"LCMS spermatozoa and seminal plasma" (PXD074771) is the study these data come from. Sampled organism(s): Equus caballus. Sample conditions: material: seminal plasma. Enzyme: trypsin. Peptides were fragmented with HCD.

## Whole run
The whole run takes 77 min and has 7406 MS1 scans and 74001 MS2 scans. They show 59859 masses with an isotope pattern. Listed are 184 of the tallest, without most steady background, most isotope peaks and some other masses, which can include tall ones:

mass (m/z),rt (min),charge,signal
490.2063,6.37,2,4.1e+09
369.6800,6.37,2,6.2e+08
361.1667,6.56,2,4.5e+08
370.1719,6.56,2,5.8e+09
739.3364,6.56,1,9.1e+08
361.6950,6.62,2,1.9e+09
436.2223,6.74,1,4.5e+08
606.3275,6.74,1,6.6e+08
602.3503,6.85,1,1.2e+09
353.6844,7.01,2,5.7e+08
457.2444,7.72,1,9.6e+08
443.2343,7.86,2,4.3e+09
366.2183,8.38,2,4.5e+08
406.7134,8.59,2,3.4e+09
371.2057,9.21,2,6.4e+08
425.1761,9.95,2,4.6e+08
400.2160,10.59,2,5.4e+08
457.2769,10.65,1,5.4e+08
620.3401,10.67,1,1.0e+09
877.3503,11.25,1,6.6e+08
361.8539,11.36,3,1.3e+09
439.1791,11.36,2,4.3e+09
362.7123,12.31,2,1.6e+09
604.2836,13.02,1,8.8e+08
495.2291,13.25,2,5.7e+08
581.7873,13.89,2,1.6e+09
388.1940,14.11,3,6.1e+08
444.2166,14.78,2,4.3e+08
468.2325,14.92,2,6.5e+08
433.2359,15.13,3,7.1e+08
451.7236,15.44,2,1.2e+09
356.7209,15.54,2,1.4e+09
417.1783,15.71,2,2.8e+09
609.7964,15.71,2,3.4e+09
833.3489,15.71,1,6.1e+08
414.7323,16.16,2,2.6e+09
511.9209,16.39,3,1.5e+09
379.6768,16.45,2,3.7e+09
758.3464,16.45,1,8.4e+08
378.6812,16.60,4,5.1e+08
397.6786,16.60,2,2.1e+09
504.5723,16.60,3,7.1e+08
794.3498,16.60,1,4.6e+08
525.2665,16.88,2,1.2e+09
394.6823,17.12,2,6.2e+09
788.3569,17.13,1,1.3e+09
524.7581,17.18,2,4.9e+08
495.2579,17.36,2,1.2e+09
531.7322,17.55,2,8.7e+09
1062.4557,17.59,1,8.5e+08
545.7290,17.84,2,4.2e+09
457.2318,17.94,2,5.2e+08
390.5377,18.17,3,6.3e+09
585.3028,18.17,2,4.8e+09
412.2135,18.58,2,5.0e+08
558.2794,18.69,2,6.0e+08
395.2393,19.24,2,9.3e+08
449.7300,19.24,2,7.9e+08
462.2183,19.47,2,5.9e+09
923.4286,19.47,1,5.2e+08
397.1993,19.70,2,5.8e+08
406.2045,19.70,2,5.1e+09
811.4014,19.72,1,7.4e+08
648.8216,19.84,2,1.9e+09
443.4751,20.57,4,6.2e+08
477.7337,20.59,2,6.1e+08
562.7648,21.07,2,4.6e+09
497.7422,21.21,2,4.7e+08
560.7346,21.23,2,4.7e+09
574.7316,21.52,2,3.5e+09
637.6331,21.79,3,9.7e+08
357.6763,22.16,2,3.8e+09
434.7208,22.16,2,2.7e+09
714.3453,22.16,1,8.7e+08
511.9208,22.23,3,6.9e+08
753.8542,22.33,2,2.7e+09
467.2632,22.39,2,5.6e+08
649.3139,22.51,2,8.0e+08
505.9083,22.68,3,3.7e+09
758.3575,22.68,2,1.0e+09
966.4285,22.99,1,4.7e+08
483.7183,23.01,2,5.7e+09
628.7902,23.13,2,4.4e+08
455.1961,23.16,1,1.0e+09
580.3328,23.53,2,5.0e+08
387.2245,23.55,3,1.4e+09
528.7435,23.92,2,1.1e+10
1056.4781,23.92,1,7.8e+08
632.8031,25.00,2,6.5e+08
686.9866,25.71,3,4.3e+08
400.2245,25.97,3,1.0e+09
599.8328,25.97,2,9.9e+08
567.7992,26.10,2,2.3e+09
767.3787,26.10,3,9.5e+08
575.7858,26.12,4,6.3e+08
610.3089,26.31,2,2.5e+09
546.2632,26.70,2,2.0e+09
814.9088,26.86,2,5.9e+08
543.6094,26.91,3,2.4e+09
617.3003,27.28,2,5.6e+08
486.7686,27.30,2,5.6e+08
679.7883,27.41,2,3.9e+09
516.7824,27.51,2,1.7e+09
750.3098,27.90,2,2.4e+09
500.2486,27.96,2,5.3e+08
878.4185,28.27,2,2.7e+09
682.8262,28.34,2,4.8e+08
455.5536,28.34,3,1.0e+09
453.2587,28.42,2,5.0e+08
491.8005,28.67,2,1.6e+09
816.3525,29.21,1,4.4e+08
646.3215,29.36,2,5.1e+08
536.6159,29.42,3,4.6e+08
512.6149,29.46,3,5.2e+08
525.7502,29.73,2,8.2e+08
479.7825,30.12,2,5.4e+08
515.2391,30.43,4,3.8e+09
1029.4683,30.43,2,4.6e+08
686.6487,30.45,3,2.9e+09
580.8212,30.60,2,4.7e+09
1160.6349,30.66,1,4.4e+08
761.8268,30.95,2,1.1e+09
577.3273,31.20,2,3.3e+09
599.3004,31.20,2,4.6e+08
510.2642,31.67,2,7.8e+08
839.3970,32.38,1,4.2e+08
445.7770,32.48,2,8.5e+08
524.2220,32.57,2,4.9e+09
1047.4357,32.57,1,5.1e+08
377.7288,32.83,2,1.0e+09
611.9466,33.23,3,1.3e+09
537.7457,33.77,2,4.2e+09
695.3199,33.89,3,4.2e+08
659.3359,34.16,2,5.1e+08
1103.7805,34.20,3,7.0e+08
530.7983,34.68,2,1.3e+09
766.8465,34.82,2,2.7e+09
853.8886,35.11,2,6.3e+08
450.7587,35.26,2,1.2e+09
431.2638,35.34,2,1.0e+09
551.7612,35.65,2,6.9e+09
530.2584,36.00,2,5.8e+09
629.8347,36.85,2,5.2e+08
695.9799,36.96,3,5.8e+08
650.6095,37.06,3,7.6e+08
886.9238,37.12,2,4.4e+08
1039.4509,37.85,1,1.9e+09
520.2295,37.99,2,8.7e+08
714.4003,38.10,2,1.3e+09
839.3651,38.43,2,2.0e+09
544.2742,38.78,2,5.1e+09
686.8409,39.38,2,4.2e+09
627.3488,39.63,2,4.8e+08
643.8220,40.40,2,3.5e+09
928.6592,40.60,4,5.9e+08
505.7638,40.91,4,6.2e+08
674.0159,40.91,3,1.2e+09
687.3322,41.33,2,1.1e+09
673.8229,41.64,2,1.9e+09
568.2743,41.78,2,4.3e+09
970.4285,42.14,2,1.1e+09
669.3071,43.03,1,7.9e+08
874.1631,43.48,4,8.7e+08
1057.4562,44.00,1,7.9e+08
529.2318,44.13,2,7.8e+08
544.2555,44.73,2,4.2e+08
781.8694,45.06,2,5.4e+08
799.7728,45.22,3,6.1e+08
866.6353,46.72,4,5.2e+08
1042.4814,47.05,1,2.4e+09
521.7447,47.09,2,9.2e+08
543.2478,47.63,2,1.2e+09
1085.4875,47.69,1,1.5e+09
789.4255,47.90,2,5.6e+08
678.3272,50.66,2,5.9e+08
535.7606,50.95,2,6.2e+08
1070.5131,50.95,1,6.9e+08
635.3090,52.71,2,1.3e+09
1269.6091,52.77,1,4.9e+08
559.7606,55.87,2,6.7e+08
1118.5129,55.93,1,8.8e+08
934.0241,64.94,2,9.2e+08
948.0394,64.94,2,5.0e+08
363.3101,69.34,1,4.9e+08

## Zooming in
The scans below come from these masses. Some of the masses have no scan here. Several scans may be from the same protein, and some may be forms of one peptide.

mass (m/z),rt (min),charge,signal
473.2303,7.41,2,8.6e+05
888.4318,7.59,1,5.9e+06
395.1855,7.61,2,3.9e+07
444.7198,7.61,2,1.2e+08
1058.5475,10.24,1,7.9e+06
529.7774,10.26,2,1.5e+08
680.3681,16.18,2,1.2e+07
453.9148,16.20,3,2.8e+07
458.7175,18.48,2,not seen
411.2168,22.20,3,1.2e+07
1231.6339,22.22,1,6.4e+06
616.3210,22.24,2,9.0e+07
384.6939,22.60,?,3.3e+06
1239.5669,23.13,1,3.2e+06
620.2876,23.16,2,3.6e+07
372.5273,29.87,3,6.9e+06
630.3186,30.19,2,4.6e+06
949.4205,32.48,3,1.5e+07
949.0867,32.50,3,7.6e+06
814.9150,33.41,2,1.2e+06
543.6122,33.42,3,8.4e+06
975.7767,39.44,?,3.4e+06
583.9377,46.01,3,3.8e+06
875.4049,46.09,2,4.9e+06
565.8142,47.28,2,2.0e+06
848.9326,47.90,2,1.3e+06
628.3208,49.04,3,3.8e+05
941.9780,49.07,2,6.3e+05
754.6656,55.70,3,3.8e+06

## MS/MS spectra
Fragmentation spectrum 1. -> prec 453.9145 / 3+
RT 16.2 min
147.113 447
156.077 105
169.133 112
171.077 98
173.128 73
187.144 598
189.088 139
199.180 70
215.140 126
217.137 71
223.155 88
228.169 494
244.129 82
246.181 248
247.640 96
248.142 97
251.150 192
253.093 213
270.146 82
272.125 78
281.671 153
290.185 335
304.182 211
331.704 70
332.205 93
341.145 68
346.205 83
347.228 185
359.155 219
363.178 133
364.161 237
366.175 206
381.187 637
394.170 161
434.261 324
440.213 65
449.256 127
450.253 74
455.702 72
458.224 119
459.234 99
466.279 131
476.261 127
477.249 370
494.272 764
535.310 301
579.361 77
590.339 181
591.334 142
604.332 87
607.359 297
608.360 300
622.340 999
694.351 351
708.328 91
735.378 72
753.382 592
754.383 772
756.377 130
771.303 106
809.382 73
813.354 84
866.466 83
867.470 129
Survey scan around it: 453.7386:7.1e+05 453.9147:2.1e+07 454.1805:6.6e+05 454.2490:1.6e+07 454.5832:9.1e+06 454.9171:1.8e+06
Best match: KDHLLMSTSTVK
Estimated confidence: confident
Protein: Lipocalin 15 (LCN15, A0A9L0R8M7)
Interpreted peaks: y6 (622.340); b4 (494.272); b3 (381.187); y7 (753.382); y2-H2O (228.169); y1 (147.113); b4-NH3 (477.249); y4 (434.261); y5 (535.310); b5 (607.359); y2 (246.181); b3-NH3 (364.161); int. DH (253.093); b5^2 (304.182); int. DHL (366.175); int. HL (251.150); y3 (347.228); int. ST (189.088); b3-H2O (363.178); a4 (466.279); b4-H2O (476.261); int. ST-H2O (171.077); b4^2 (247.640); int. HL-CO (223.155); y6-H2O (604.332); y8 (866.466); b2 (244.129); a5 (579.361); y7-H2O (735.378)

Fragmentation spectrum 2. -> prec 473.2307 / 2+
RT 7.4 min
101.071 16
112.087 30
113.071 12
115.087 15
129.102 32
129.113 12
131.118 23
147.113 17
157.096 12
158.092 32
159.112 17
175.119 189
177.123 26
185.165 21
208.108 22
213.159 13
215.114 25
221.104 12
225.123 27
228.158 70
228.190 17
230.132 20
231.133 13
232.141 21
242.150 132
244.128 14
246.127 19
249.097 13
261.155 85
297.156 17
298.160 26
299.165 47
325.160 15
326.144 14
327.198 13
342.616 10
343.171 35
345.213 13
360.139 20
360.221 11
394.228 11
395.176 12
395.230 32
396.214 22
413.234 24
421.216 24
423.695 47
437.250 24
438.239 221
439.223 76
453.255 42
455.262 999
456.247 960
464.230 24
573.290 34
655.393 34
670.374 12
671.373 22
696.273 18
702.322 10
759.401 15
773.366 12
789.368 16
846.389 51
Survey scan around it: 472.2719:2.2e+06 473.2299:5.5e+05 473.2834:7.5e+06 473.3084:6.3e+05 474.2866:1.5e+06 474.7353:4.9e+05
Best match: VGSEGH[Carbamidomethyl]FR
Estimated confidence: doubtful
Protein: Lipocalin 15 (LCN15, A0A9L0R8M7), if the peptide is right
Interpreted peaks: y1 (175.119); y7 (846.389); y7^2 (423.695); y4 (573.290); y1-NH3 (158.092); a2 (129.102); imm. R-NH3 (112.087); p-H2O^2 (464.230); y6 (789.368); b3 (244.128); imm. R (129.113); b2 (157.096); y5 (702.322)

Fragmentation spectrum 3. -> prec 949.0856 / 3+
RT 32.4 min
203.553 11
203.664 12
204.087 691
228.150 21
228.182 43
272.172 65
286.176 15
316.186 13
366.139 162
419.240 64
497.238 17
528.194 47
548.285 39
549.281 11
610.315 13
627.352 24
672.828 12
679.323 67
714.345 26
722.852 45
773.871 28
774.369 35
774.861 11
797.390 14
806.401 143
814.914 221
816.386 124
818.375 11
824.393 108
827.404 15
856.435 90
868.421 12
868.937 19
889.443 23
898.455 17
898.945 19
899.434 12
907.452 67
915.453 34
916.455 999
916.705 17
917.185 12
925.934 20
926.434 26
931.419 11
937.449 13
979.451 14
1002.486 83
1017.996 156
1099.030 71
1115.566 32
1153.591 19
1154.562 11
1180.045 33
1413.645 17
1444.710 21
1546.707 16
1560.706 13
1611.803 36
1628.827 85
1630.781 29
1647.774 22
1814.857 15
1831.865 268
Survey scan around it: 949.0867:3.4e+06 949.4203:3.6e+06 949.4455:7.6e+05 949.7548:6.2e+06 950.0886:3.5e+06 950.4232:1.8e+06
Best match: AITGGN[Glycan:HexNAc2Hex5]LSVHMEFPR
Estimated confidence: fairly confident
Protein: Lipocalin 15 (LCN15, A0A9L0R8M7)
Interpreted peaks: Y1^2 (916.455); ox HexNAc (204.087); Y0^2 (814.914); ox HexHexNAc (366.139); Y2^2 (1017.996); y6 (816.386); Y0 (1628.827); y8 (1002.486); Y3^2 (1099.030); y5 (679.323); y2 (272.172); y3 (419.240); ox Hex2HexNAc (528.194); y13^2 (722.852); y4 (548.285); y7 (915.453); Y4^2 (1180.045); y9 (1115.566); y13-NH3^2 (714.345); b7 (627.352); y13 (1444.710); b6-NH3 (497.238); b3 (286.176); b7-NH3 (610.315); y9-H2O^2 (549.281)

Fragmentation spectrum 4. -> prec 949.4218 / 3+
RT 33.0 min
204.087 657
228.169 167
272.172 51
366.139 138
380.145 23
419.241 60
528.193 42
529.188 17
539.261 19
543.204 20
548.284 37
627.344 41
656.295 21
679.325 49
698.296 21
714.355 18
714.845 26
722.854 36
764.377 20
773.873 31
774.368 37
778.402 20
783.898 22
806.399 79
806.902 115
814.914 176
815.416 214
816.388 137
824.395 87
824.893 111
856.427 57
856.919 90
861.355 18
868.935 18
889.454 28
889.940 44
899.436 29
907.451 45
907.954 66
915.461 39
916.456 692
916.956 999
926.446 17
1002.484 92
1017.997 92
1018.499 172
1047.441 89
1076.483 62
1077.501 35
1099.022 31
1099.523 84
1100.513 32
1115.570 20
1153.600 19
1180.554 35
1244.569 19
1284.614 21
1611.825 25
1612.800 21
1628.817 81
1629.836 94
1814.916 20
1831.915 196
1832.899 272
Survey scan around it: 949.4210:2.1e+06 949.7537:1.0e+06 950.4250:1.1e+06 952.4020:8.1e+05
Best match: AITGGN[Glycan:HexNAc2Hex5]LSVHMEFPR selected as M+1
Estimated confidence: fairly confident
Protein: Lipocalin 15 (LCN15, A0A9L0R8M7)
Interpreted peaks: Y1^2 iso1 (916.956); Y1^2 (916.456); ox HexNAc (204.087); Y0^2 iso1 (815.416); Y1 (1831.915); Y0^2 (814.914); Y2^2 iso1 (1018.499); ox HexHexNAc (366.139); y6 (816.388); Y2^2 (1017.997); y8 (1002.484); Y3^2 iso1 (1099.523); Y0 (1628.817); y3 (419.241); y2 (272.172); y5 (679.325); ox Hex2HexNAc (528.193); b7 (627.344); y7 (915.461); y4 (548.284); y13^2 (722.854); Y3^2 (1099.022); y9 (1115.570)

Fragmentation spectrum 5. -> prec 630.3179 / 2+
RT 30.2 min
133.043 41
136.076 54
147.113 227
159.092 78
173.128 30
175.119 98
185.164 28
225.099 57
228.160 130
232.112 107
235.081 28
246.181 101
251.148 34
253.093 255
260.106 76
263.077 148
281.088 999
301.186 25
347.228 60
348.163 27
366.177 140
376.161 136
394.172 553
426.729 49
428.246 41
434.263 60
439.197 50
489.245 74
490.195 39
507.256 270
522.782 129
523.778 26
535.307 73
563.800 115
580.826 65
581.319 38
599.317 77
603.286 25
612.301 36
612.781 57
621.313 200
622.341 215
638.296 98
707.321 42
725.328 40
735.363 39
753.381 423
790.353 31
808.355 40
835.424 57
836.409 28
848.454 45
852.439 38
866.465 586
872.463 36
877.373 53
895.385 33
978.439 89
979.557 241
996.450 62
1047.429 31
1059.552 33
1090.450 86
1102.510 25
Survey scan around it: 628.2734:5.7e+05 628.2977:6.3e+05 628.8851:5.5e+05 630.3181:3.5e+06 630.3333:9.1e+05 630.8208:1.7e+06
Relative to scan 1, the neutral mass is about 100.10 Da lighter. The peaks in common include that scan's y1, y2, y3, y4, y5, y6, y7 and y8. Moved by the same mass: that scan's b3 to 281.088 (b2 here), b4 to 394.172 (b3 here), b5 to 507.256 (b4 here).
Best match: [Formyl]-DHLLMSTSTVK
Estimated confidence: fairly confident
Protein: Lipocalin 15 (LCN15, A0A9L0R8M7)
Interpreted peaks: b2 (281.088); y8 (866.465); b3 (394.172); y7 (753.381); b4 (507.256); a2 (253.093); y9 (979.557); y1 (147.113); y6 (622.341); p-H2O^2 (621.313); b2-H2O (263.077); a3 (366.177); b3-H2O (376.161); y2 (246.181); b5 (638.296); b4-H2O (489.245); y5 (535.307); b9-H2O (996.450); y3 (347.228); y4 (434.263); y8-H2O (848.454); b6-H2O (707.321); b6 (725.328); int. HL (251.148)

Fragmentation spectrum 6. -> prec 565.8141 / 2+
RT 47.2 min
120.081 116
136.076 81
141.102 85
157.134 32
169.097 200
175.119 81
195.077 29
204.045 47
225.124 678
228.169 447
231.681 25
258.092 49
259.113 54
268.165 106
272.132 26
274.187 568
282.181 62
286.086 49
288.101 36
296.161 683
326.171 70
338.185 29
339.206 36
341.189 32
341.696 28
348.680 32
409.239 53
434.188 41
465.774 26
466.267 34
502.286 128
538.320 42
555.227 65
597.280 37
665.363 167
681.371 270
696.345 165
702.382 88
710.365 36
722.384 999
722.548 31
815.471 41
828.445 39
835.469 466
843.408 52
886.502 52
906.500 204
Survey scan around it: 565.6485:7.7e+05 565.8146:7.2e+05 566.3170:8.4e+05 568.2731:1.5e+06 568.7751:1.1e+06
Best match: [Formyl]-VPALGYLDVR
Estimated confidence: fairly confident
Protein: Lipocalin 15 (LCN15, A0A9L0R8M7)
Interpreted peaks: y6 (722.384); b3 (296.161); b2 (225.124); y2 (274.187); y7 (835.469); y8 (906.500); int. PA (169.097); y5 (665.363); y9^2 (502.286); a3 (268.165); int. PA-CO (141.102); y1 (175.119); imm. Y (136.076); int. PAL (282.181); int. PALG (339.206); b5 (466.267)

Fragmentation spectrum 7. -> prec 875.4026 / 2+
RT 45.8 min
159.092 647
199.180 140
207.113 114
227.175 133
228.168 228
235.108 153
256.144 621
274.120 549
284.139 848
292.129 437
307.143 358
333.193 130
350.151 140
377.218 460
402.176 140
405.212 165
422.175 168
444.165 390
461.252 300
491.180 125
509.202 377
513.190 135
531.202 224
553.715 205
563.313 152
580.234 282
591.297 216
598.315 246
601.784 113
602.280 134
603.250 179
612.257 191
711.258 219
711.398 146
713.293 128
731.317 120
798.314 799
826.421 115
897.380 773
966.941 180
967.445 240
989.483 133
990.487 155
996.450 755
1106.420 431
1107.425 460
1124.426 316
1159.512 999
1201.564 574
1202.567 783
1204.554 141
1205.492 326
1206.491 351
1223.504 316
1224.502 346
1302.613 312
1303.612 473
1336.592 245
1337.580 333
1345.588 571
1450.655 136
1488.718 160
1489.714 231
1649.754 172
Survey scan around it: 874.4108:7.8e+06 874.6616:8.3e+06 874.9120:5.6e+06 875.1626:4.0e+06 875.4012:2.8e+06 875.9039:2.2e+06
Best match: FSGLWYVVSMASDC[Carbamidomethyl]K
Estimated confidence: confident
Protein: Lipocalin 15 (LCN15, A0A9L0R8M7)
Interpreted peaks: y10 (1159.512); y7 (798.314); y8 (897.380); y9 (996.450); imm. W (159.092); y11 (1345.588); b3-H2O (274.120); a4 (377.218); b3 (292.129); y4 (509.202); y2 (307.143); y5 (580.234); b5 (591.297); y3 (422.175); b4 (405.212); b2 (235.108); a2 (207.113)

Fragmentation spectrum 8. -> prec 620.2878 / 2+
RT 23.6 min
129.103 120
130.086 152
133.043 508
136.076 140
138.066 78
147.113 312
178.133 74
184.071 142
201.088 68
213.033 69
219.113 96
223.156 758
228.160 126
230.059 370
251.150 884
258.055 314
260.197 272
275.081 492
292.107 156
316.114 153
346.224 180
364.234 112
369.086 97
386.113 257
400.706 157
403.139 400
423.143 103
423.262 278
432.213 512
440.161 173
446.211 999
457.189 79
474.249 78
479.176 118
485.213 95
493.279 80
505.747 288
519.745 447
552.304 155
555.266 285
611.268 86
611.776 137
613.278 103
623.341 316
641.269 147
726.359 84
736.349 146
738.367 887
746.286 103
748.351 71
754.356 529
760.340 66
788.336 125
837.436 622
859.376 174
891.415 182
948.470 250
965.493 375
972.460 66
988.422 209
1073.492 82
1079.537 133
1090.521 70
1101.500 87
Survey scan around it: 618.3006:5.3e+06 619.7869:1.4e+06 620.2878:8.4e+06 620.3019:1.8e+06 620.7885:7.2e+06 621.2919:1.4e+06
Best match: C[Carbamidomethyl]NQVDAEYLK
Estimated confidence: confident
Protein: Lipocalin 15 (LCN15, A0A9L0R8M7)
Interpreted peaks: y6 (738.367); y7 (837.436); a1 (133.043); b2 (275.081); b3 (403.139); y8 (965.493); y5 (623.341); b2-NH3 (258.055); y1 (147.113); y3 (423.262); y2 (260.197); b3-NH3 (386.113); y8-NH3 (948.470); y4 (552.304); int. DAE (316.114); y1-NH3 (130.086); imm. Y (136.076); p-NH3^2 (611.776); y9 (1079.537); y1-H2O (129.103); int. DAEY (479.176); y8-H2O^2 (474.249)

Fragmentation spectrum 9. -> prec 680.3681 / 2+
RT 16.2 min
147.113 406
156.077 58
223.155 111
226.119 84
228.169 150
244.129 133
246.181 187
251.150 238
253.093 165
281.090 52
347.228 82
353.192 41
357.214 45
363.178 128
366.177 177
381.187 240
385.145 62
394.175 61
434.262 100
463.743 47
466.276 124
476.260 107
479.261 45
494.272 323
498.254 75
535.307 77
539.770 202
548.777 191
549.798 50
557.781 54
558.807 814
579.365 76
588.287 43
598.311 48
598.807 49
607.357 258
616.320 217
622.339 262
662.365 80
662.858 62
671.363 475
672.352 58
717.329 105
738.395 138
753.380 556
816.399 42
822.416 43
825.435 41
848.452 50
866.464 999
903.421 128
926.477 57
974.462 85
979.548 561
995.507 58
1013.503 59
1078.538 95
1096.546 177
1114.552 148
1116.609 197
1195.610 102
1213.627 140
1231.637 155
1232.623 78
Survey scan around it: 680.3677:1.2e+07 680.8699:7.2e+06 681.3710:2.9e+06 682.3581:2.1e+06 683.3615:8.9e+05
The same neutral mass as scan 1, in a different charge state and at about the same time. Shared peaks include scan 1's y1, y2, y3, y4, y5, y6, y7 and y8.
Best match: KDHLLMSTSTVK
Estimated confidence: confident
Protein: Lipocalin 15 (LCN15, A0A9L0R8M7)
Interpreted peaks: y8 (866.464); y10^2 (558.807); y9 (979.548); y7 (753.380); p-H2O^2 (671.363); y1 (147.113); b4 (494.272); y6 (622.339); b5 (607.357); b3 (381.187); int. HL (251.150); y11^2 (616.320); y10 (1116.609); b10-H2O^2 (548.777); y2 (246.181); b10-H2O (1096.546); int. DHL (366.177); int. DH (253.093); y11 (1231.637); y2-H2O (228.169); b10 (1114.552); b11 (1213.627); b6 (738.395); b2 (244.129); b3-H2O (363.178); a4 (466.276); int. HL-CO (223.155); b4-H2O (476.260); b11-H2O (1195.610); y4 (434.262); b2-H2O (226.119); y3 (347.228); y5 (535.307); b9-H2O^2 (498.254); b9 (1013.503); b9-H2O (995.507); b8 (926.477); b10^2 (557.781); y10-H2O^2 (549.798); y8-H2O (848.452); b11-NH3^2 (598.807); b11-H2O^2 (598.311); b8^2 (463.743); int. DHLL (479.261); a3 (353.192); b7 (825.435)

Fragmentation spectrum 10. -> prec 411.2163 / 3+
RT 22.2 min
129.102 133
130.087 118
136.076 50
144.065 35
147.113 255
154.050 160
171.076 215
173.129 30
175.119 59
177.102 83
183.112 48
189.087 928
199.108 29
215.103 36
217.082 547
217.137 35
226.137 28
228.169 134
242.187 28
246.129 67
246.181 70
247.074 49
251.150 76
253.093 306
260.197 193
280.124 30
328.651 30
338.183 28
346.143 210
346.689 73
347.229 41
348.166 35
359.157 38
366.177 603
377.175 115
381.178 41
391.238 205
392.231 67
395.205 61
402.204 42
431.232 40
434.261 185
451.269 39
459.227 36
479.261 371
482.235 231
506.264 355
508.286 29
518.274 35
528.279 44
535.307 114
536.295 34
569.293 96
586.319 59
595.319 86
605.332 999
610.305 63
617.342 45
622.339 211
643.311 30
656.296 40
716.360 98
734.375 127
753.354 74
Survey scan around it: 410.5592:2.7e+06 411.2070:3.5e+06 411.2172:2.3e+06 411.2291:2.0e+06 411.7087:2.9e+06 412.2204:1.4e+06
Relative to scan 5, the neutral mass is about 27.99 Da lighter. Recurring here: that scan's y1, y2, y3, y4, y5 and y6. Moved by the same mass: that scan's b2 to 253.093, b3 to 366.177, b4 to 479.261, b5 to 610.305.
Best match: DHLLMSTSTVK
Estimated confidence: confident
Protein: Lipocalin 15 (LCN15, A0A9L0R8M7)
Interpreted peaks: b3 (366.177); b4 (479.261); b2 (253.093); y1 (147.113); y6 (622.339); y4 (434.261); y2-H2O (228.169); y1-H2O (129.102); y1-NH3 (130.087); y5 (535.307); y2 (246.181); b5 (610.305); y3 (347.229); a4 (451.269); b3-H2O (348.166); a3 (338.183)
Probably co-isolated: SEVDMLK/2 at m/z 411.21, with b2 (217.082); y2 (260.197); y3 (391.238); y4 (506.264); y5 (605.332); y6 (734.375)

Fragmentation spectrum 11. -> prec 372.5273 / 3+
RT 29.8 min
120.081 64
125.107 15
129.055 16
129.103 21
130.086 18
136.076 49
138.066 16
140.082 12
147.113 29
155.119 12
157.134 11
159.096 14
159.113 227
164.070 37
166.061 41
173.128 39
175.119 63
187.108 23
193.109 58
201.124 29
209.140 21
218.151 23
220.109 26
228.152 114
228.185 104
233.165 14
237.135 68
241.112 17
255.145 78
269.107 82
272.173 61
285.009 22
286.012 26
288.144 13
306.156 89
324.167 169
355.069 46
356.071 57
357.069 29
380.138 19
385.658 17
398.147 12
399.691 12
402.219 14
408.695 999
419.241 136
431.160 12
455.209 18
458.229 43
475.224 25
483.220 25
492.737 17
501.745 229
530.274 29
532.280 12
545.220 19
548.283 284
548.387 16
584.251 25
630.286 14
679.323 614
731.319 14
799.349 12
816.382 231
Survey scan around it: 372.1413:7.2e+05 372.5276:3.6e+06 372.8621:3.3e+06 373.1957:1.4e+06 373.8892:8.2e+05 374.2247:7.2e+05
Best match: LSVHMEFPR
Estimated confidence: confident
Protein: Lipocalin 15 (LCN15, A0A9L0R8M7)
Interpreted peaks: y6^2 (408.695); y5 (679.323); y4 (548.283); y6 (816.382); y8^2 (501.745); int. SV-CO (159.113); int. SVH (324.167); y3 (419.241); int. SVH-H2O (306.156); int. HM (269.107); y2-NH3 (255.145); int. VH (237.135); imm. F (120.081); y1 (175.119); y2 (272.173); y7^2 (458.229); a2 (173.128); b2 (201.124); y4-H2O (530.274); int. SV (187.108); int. VH-CO (209.140); int. HMEF (545.220); int. HME-H2O (380.138); int. SVHM (455.209); int. HM-CO (241.112); y8-H2O^2 (492.737); int. HME (398.147); y6-NH3 (799.349); y6-H2O^2 (399.691)

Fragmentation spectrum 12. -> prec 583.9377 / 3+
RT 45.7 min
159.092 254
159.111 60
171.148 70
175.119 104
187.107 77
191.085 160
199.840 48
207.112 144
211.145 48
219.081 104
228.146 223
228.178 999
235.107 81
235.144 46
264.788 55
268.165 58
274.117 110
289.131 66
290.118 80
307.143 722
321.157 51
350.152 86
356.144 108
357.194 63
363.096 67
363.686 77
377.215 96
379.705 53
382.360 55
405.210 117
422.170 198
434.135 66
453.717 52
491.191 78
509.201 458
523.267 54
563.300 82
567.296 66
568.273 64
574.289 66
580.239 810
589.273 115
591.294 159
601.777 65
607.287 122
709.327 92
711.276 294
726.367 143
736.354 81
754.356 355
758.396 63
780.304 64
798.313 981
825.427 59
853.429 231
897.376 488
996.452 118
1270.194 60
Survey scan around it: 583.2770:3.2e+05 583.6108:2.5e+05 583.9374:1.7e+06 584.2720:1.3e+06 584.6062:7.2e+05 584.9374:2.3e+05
Same neutral mass as scan 7, in a different charge state and at about the same time. Recurring here: scan 7's b5, y2, y3, y4, y5, y7, y8 and y9.
Best match: FSGLWYVVSMASDC[Carbamidomethyl]K
Estimated confidence: confident
Protein: Lipocalin 15 (LCN15, A0A9L0R8M7)
Interpreted peaks: y7 (798.313); y5 (580.239); y2 (307.143); y8 (897.376); y4 (509.201); b6 (754.356); y6 (711.276); imm. W (159.092); b7 (853.429); y3 (422.170); int. SM-CO (191.085); b5 (591.294); a2 (207.112); y9 (996.452); b4 (405.210); b3-H2O (274.117); y6^2 (356.144); int. SM (219.081); int. WY (350.152); a5 (563.300); b2 (235.107); b6-H2O (736.354); y2-NH3 (290.118); y4-H2O (491.191); int. VS (187.107); int. SDC[Carbamidomethyl] (363.096); y2-H2O (289.131); int. ASDC[Carbamidomethyl] (434.135); y7-H2O (780.304); int. GLW (357.194); int. VS-CO (159.111); a7 (825.427)

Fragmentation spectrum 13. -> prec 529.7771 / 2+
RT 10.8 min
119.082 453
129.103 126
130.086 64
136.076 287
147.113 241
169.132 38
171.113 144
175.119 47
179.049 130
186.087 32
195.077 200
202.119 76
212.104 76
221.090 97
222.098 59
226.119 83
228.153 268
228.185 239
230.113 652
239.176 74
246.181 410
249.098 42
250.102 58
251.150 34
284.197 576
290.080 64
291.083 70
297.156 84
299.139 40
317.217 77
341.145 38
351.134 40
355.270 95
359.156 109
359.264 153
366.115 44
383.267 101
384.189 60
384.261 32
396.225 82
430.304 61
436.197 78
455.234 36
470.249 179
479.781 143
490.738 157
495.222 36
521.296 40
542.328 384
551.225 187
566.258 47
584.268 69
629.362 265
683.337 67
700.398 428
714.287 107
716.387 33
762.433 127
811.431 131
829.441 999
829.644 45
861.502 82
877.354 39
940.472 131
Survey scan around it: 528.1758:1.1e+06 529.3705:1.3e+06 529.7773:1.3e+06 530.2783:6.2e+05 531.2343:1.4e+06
Best match: TQEASPQAVK
Estimated confidence: confident
Protein: Lipocalin 15 (LCN15, A0A9L0R8M7)
Interpreted peaks: y8 (829.441); b2 (230.113); y7 (700.398); y2 (246.181); y5 (542.328); y6 (629.362); y1 (147.113); y9-H2O^2 (470.249); int. AV (171.113); y9-NH3 (940.472); y8-H2O (811.431); y1-H2O (129.103); b3 (359.156); int. PQA (297.156); int. PQ (226.119); int. PQAV (396.225); y3 (317.217); a2 (202.119); b2-H2O (212.104); y1-NH3 (130.086); int. ASPQ (384.189); b3-H2O (341.145)

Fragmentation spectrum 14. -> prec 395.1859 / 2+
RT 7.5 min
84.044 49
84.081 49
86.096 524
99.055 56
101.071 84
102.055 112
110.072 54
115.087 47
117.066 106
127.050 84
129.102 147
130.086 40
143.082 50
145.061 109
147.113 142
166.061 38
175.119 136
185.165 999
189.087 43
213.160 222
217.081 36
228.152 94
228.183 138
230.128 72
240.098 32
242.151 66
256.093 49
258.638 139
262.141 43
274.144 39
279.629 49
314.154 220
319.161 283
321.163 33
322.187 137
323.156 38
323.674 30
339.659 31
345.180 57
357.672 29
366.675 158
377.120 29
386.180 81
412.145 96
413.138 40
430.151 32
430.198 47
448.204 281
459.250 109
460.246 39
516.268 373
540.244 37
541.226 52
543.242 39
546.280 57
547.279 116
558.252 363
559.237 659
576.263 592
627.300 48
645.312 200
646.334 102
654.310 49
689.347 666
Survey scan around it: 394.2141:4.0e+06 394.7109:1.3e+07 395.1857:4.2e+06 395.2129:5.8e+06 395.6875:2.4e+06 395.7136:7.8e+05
Best match: GSEGHFR
Estimated confidence: confident
Protein: Lipocalin 15 (LCN15, A0A9L0R8M7)
Interpreted peaks: y4 (516.268); y5-H2O^2 (314.154); y5 (645.312); y6^2 (366.675); y4^2 (258.638); y2 (322.187); y1 (175.119); imm. E (102.055); b2 (145.061); y3 (459.250); a2 (117.066); b2-H2O (127.050); p-H2O^2 (386.180); imm. H (110.072); imm. E-H2O (84.044); b3-H2O (256.093); y5-H2O (627.300); y5^2 (323.156); y6-H2O^2 (357.672)

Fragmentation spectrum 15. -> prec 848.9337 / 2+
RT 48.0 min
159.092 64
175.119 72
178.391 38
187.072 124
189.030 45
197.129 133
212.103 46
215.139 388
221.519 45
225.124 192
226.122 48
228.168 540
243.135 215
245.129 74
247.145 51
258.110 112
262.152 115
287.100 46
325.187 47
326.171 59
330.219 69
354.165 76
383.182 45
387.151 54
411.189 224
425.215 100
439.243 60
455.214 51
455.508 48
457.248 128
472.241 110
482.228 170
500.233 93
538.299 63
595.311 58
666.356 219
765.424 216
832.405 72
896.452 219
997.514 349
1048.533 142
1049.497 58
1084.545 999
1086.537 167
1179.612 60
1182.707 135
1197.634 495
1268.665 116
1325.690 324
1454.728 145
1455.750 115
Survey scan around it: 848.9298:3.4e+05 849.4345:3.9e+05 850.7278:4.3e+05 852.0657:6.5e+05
Best match: ELEGALSTMVQLYSR
Estimated confidence: confident
Protein: Lipocalin 15 (LCN15, A0A9L0R8M7)
Interpreted peaks: y9 (1084.545); y10 (1197.634); a2 (215.139); y8 (997.514); y12 (1325.690); b4-H2O (411.189); y5 (666.356); y6 (765.424); b2 (243.135); b2-H2O (225.124); b5-H2O (482.228); y13 (1454.728); int. EG (187.072); y11 (1268.665); y2 (262.152); int. EGA (258.110); a5 (472.241); y3 (425.215); b5 (500.233); b3-H2O (354.165); y1 (175.119); y4 (538.299); y10-H2O (1179.612); b6-H2O (595.311)

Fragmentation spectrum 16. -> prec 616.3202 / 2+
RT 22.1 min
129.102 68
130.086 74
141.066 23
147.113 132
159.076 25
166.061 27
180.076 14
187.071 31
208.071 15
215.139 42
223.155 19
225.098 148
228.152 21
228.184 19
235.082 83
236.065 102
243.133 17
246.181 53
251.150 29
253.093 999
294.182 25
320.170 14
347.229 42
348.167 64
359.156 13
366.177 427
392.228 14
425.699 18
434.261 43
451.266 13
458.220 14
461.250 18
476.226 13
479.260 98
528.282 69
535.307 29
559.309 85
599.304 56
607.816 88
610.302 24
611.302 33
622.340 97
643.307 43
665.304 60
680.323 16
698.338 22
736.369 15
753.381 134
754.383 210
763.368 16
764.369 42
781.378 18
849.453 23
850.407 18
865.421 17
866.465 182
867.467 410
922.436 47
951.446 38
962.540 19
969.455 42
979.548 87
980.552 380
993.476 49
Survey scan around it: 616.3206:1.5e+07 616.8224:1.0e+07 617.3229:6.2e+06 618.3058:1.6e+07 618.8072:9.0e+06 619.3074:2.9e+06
The same neutral mass as scan 10, at another charge and at about the same time. Shared peaks include that scan's b4, b5, y1, y2, y3, y4, y5 and y6.
Best match: DHLLMSTSTVK
Estimated confidence: confident
Protein: Lipocalin 15 (LCN15, A0A9L0R8M7)
Interpreted peaks: b2 (253.093); b3 (366.177); y8 (866.465); a2 (225.098); y7 (753.381); y1 (147.113); b4 (479.260); y6 (622.340); y9 (979.548); b2-H2O (235.082); y1-NH3 (130.086); y1-H2O (129.102); b3-H2O (348.167); y2 (246.181); y4 (434.261); y3 (347.229); int. HL (251.150); y5 (535.307); b5 (610.302); int. HL-CO (223.155); b4-H2O (461.250); a4 (451.266)

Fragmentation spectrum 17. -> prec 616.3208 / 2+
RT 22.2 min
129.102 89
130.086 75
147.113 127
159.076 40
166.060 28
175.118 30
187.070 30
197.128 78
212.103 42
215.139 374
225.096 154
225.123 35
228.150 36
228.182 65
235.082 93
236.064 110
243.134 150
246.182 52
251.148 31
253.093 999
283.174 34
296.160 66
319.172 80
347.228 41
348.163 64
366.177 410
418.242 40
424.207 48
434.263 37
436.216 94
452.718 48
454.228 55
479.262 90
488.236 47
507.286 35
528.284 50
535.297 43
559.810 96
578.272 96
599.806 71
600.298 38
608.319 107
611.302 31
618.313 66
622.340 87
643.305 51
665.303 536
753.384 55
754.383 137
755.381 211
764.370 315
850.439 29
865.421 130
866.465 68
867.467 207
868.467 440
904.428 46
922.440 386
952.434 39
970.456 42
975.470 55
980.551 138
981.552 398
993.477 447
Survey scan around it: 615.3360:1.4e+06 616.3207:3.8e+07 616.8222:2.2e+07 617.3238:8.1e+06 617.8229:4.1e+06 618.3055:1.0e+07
Same neutral mass as scan 10, at another charge and at about the same time. The peaks in common include scan 10's b2, b3, b4, y1, y2, y3, y4 and y6.
Best match: DHLLMSTSTVK
Estimated confidence: confident
Protein: Lipocalin 15 (LCN15, A0A9L0R8M7)
Interpreted peaks: b2 (253.093); b3 (366.177); a2 (225.096); y1 (147.113); b2-H2O (235.082); b4 (479.262); y1-H2O (129.102); y6 (622.340); y1-NH3 (130.086); y8 (866.465); b3-H2O (348.163); y7 (753.384); y2 (246.182); y3 (347.228); y4 (434.263)

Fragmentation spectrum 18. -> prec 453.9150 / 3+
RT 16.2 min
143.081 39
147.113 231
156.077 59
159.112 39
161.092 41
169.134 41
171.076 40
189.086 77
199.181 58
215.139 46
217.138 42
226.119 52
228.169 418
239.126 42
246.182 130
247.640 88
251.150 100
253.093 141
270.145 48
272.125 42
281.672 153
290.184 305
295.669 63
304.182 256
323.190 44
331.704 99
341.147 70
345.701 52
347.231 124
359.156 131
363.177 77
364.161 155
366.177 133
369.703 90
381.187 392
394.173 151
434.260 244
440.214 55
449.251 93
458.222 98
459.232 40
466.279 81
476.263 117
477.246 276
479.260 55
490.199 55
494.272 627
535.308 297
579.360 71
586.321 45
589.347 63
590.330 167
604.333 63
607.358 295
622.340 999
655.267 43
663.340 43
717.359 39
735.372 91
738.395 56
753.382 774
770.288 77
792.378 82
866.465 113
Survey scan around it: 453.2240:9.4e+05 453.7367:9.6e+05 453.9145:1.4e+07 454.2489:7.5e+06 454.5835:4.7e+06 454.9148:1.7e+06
The same precursor as scan 1 and at about the same time. Shared peaks include that scan's y1, y2, y3, y4, y5, y6, y7 and y8.
Best match: KDHLLMSTSTVK
Estimated confidence: confident
Protein: Lipocalin 15 (LCN15, A0A9L0R8M7)
Interpreted peaks: y6 (622.340); y7 (753.382); b4 (494.272); y2-H2O (228.169); b3 (381.187); y5 (535.308); b5 (607.358); b4-NH3 (477.246); b5^2 (304.182); y4 (434.260); y1 (147.113); b5-NH3 (590.330); b3-NH3 (364.161); int. DH (253.093); int. DHL (366.177); y2 (246.182); y3 (347.231); b4-H2O (476.263); y8 (866.465); int. HL (251.150); y7-H2O (735.372); b6^2 (369.703); b4^2 (247.640); a4 (466.279); int. ST (189.086); b3-H2O (363.177); a5 (579.360); b5-NH3^2 (295.669); y6-H2O (604.333); b5-H2O (589.347); b6 (738.395); int. DHLL (479.260); b2-H2O (226.119); b4-NH3^2 (239.126); int. ST-CO (161.092); int. ST-H2O (171.076)

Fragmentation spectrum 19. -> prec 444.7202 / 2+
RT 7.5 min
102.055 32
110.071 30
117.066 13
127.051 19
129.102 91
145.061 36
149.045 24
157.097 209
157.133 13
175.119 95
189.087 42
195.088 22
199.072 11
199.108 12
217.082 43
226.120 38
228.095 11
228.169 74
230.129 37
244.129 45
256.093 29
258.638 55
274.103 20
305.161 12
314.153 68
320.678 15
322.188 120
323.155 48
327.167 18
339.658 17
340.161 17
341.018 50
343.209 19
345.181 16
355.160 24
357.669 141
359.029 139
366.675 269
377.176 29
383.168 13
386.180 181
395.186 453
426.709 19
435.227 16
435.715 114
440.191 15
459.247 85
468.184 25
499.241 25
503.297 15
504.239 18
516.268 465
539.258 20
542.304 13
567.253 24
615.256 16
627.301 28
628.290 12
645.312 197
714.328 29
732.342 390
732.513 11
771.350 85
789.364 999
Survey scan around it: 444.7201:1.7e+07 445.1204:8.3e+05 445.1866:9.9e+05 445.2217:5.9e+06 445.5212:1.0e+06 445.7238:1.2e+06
Relative to scan 14, the neutral mass is about 99.07 Da heavier. The two peak together, so the shorter may have broken off the longer in the ion source. Shared peaks include scan 14's y1, y2, y3, y4, y4^2, y5, y5^2 and y6^2. Shifted by that mass: scan 14's b2 to 244.129 (b3 here).
Best match: VGSEGHFR
Estimated confidence: confident
Protein: Lipocalin 15 (LCN15, A0A9L0R8M7)
Interpreted peaks: y7 (789.364); y4 (516.268); y7^2 (395.186); y6 (732.342); y6^2 (366.675); b2 (157.097); y5 (645.312); y7-H2O^2 (386.180); y2 (322.188); p-H2O^2 (435.715); y1 (175.119); a2 (129.102); y3 (459.247); y7-H2O (771.350); y5-H2O^2 (314.153); y4^2 (258.638); y5^2 (323.155); b3 (244.129); int. SE (217.082); int. SE-CO (189.087); b3-H2O (226.120); int. GS (145.061); imm. E (102.055); imm. H (110.071); int. GSE-H2O (256.093); b7 (714.328); y5-H2O (627.301); y4-NH3 (499.241); b6 (567.253); b4-H2O (355.160); int. GH (195.088); int. GSE (274.103); a6 (539.258); int. GS-H2O (127.051); int. GS-CO (117.066); y2-NH3 (305.161); y5-NH3 (628.290); int. SE-H2O (199.072)

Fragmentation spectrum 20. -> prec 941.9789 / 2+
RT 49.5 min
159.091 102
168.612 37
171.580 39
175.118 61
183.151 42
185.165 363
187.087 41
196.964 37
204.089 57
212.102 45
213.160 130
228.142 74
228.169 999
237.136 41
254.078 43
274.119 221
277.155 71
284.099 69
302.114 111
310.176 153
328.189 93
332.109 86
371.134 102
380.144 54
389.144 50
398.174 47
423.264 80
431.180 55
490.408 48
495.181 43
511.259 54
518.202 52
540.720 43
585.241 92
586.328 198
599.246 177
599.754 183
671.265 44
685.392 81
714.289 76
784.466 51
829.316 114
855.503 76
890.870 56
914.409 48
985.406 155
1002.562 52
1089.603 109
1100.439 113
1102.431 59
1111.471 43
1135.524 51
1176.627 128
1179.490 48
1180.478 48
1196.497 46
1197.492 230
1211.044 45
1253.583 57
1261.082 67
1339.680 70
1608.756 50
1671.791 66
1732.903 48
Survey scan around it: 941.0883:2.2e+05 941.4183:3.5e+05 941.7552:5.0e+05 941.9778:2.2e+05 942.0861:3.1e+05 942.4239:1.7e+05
Best match: IVDTDYSSFAVVYIYK
Estimated confidence: confident
Protein: Lipocalin 15 (LCN15, A0A9L0R8M7)
Interpreted peaks: a2 (185.165); y4 (586.328); y2 (310.176); b2 (213.160); y10 (1176.627); y9 (1089.603); b3 (328.189); int. DTD (332.109); y5 (685.392); y3 (423.264); y7 (855.503); y11 (1339.680); int. VDTD (431.180); int. TDY (380.144); y8 (1002.562); y6 (784.466)

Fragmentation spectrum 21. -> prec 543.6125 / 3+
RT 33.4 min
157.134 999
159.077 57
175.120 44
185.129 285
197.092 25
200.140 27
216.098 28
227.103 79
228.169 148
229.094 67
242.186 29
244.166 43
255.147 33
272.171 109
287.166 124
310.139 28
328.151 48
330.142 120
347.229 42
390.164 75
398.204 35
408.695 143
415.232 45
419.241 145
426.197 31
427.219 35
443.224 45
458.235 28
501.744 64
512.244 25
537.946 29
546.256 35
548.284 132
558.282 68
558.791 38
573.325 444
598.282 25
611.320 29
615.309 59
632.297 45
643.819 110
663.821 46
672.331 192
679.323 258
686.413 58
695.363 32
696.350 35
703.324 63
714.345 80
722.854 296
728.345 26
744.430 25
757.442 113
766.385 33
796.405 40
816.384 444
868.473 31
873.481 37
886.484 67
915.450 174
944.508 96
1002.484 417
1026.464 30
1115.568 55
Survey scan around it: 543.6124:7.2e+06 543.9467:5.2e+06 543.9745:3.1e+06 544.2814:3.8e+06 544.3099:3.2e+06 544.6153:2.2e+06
Against scan 11, the neutral mass is about 513.26 Da heavier. Shared peaks include that scan's y1, y2, y3, y4, y5, y6, y6^2 and y8^2.
Best match: AITGGNLSVHMEFPR
Estimated confidence: confident
Protein: Lipocalin 15 (LCN15, A0A9L0R8M7)
Interpreted peaks: a2 (157.134); y6 (816.384); y8 (1002.484); y13^2 (722.854); b2 (185.129); y5 (679.323); y12^2 (672.331); y7 (915.450); y3 (419.241); y6^2 (408.695); y4 (548.284); int. TGGN (330.142); y11^2 (643.819); y2 (272.171); y13-NH3^2 (714.345); y9^2 (558.282); int. GGN (229.094); y8^2 (501.744); y10^2 (615.309); int. TG (159.077); y9 (1115.568); y12-NH3^2 (663.821); y1 (175.120); y2-NH3 (255.147); int. TGG (216.098)
Probably co-isolated: LKPEYLEALPETVK/3 at m/z 543.98, with b2 (242.186); y3 (347.229); y5 (573.325); y6 (686.413); b6 (744.430); y7 (757.442); y8 (886.484); b8 (944.508)

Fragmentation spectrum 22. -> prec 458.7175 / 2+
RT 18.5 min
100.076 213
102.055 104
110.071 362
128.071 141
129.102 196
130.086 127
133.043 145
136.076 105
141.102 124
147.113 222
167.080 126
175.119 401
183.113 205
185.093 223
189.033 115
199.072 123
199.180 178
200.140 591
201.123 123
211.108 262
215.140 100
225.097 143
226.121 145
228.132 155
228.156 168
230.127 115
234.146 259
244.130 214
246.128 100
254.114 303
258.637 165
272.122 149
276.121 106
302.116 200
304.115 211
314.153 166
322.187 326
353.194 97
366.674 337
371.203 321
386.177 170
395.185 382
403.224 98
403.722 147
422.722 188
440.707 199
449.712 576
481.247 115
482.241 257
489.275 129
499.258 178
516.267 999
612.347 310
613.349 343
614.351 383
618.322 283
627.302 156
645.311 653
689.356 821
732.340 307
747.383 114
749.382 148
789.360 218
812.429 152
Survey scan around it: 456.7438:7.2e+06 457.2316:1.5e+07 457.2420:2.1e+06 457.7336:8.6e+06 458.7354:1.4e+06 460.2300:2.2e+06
Compared with scan 19, this peptide measures about 27.99 Da heavier. Shared peaks include that scan's y2, y4, y4^2, y5, y6, y6^2, y7 and y7^2. Shifted by that mass: that scan's b2 to 185.093, b3 to 272.122.
Best match: [Formyl]-VGSEGHFR
Estimated confidence: fairly confident
Protein: Lipocalin 15 (LCN15, A0A9L0R8M7)
Interpreted peaks: y4 (516.267); y5 (645.311); p-H2O^2 (449.712); y1 (175.119); y7^2 (395.185); imm. H (110.071); y6^2 (366.674); y2 (322.187); y6 (732.340); b3-H2O (254.114); b2 (185.093); y7 (789.360); a3 (244.130); a1 (100.076); y7-H2O^2 (386.177); y5-H2O^2 (314.153); y4^2 (258.637); y5-H2O (627.302); b3 (272.122); b1 (128.071); b2-H2O (167.080); imm. E (102.055)

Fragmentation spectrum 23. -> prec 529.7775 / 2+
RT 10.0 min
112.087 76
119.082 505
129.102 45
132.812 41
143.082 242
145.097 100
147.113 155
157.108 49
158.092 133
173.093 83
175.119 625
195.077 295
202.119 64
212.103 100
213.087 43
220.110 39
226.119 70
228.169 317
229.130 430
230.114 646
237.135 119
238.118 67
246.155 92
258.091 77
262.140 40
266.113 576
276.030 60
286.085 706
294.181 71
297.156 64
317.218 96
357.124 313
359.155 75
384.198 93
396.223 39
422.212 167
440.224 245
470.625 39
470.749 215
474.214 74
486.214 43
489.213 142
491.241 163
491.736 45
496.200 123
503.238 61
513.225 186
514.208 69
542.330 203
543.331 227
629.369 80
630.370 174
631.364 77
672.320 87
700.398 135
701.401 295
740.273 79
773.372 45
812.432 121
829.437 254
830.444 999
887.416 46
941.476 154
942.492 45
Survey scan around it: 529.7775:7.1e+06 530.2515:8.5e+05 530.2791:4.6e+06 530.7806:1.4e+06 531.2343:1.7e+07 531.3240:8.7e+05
The same precursor as scan 13. Recurring here: that scan's b2, b3, y1, y3, y5, y6, y7 and y8.
Best match: TQEASPQAVK
Estimated confidence: confident
Protein: Lipocalin 15 (LCN15, A0A9L0R8M7)
Interpreted peaks: b2 (230.114); y2-H2O (228.169); y8 (829.437); y5 (542.330); y1 (147.113); y7 (700.398); b2-H2O (212.103); y3 (317.218); y6 (629.369); b3 (359.155); a2 (202.119); y1-H2O (129.102); b2-NH3 (213.087)

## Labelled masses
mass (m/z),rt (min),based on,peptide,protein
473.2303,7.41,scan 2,VGSEGH[Carbamidomethyl]FR (only a guess),"LCN15, if the peptide is right"
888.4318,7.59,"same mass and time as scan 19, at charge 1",VGSEGHFR,LCN15
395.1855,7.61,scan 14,GSEGHFR,LCN15
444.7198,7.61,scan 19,VGSEGHFR,LCN15
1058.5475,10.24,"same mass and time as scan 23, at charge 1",TQEASPQAVK,LCN15
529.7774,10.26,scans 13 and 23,TQEASPQAVK,LCN15
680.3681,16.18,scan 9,KDHLLMSTSTVK,LCN15
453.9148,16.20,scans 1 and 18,KDHLLMSTSTVK,LCN15
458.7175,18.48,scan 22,[Formyl]-VGSEGHFR,LCN15
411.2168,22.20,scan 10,DHLLMSTSTVK,LCN15
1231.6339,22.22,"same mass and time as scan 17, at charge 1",DHLLMSTSTVK,LCN15
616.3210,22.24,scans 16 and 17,DHLLMSTSTVK,LCN15
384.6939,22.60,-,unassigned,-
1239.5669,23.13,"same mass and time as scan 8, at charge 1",C[Carbamidomethyl]NQVDAEYLK,LCN15
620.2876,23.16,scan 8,C[Carbamidomethyl]NQVDAEYLK,LCN15
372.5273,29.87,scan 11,LSVHMEFPR,LCN15
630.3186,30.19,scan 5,[Formyl]-DHLLMSTSTVK,LCN15
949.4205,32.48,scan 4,AITGGN[Glycan:HexNAc2Hex5]LSVHMEFPR selected as M+1,LCN15
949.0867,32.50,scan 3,AITGGN[Glycan:HexNAc2Hex5]LSVHMEFPR,LCN15
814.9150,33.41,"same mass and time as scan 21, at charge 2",AITGGNLSVHMEFPR,LCN15
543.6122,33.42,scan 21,AITGGNLSVHMEFPR,LCN15
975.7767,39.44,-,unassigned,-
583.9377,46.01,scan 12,FSGLWYVVSMASDC[Carbamidomethyl]K,LCN15
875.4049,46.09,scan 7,FSGLWYVVSMASDC[Carbamidomethyl]K,LCN15
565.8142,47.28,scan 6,[Formyl]-VPALGYLDVR,LCN15
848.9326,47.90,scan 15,ELEGALSTMVQLYSR,LCN15
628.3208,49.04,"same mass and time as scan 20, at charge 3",IVDTDYSSFAVVYIYK,LCN15
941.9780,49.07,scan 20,IVDTDYSSFAVVYIYK,LCN15
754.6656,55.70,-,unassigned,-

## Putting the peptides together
- Scans 1, 3, 4, 5, 6, 7, 8, 9, 10, 11, 12, 13, 14, 15, 16, 17, 18, 19, 20, 21, 22 and 23: 12 peptides of Lipocalin 15 (LCN15, A0A9L0R8M7). These scans cover residues 51-65, 71-97 and 101-169 of its 202 residues. Scan 2 may belong here too.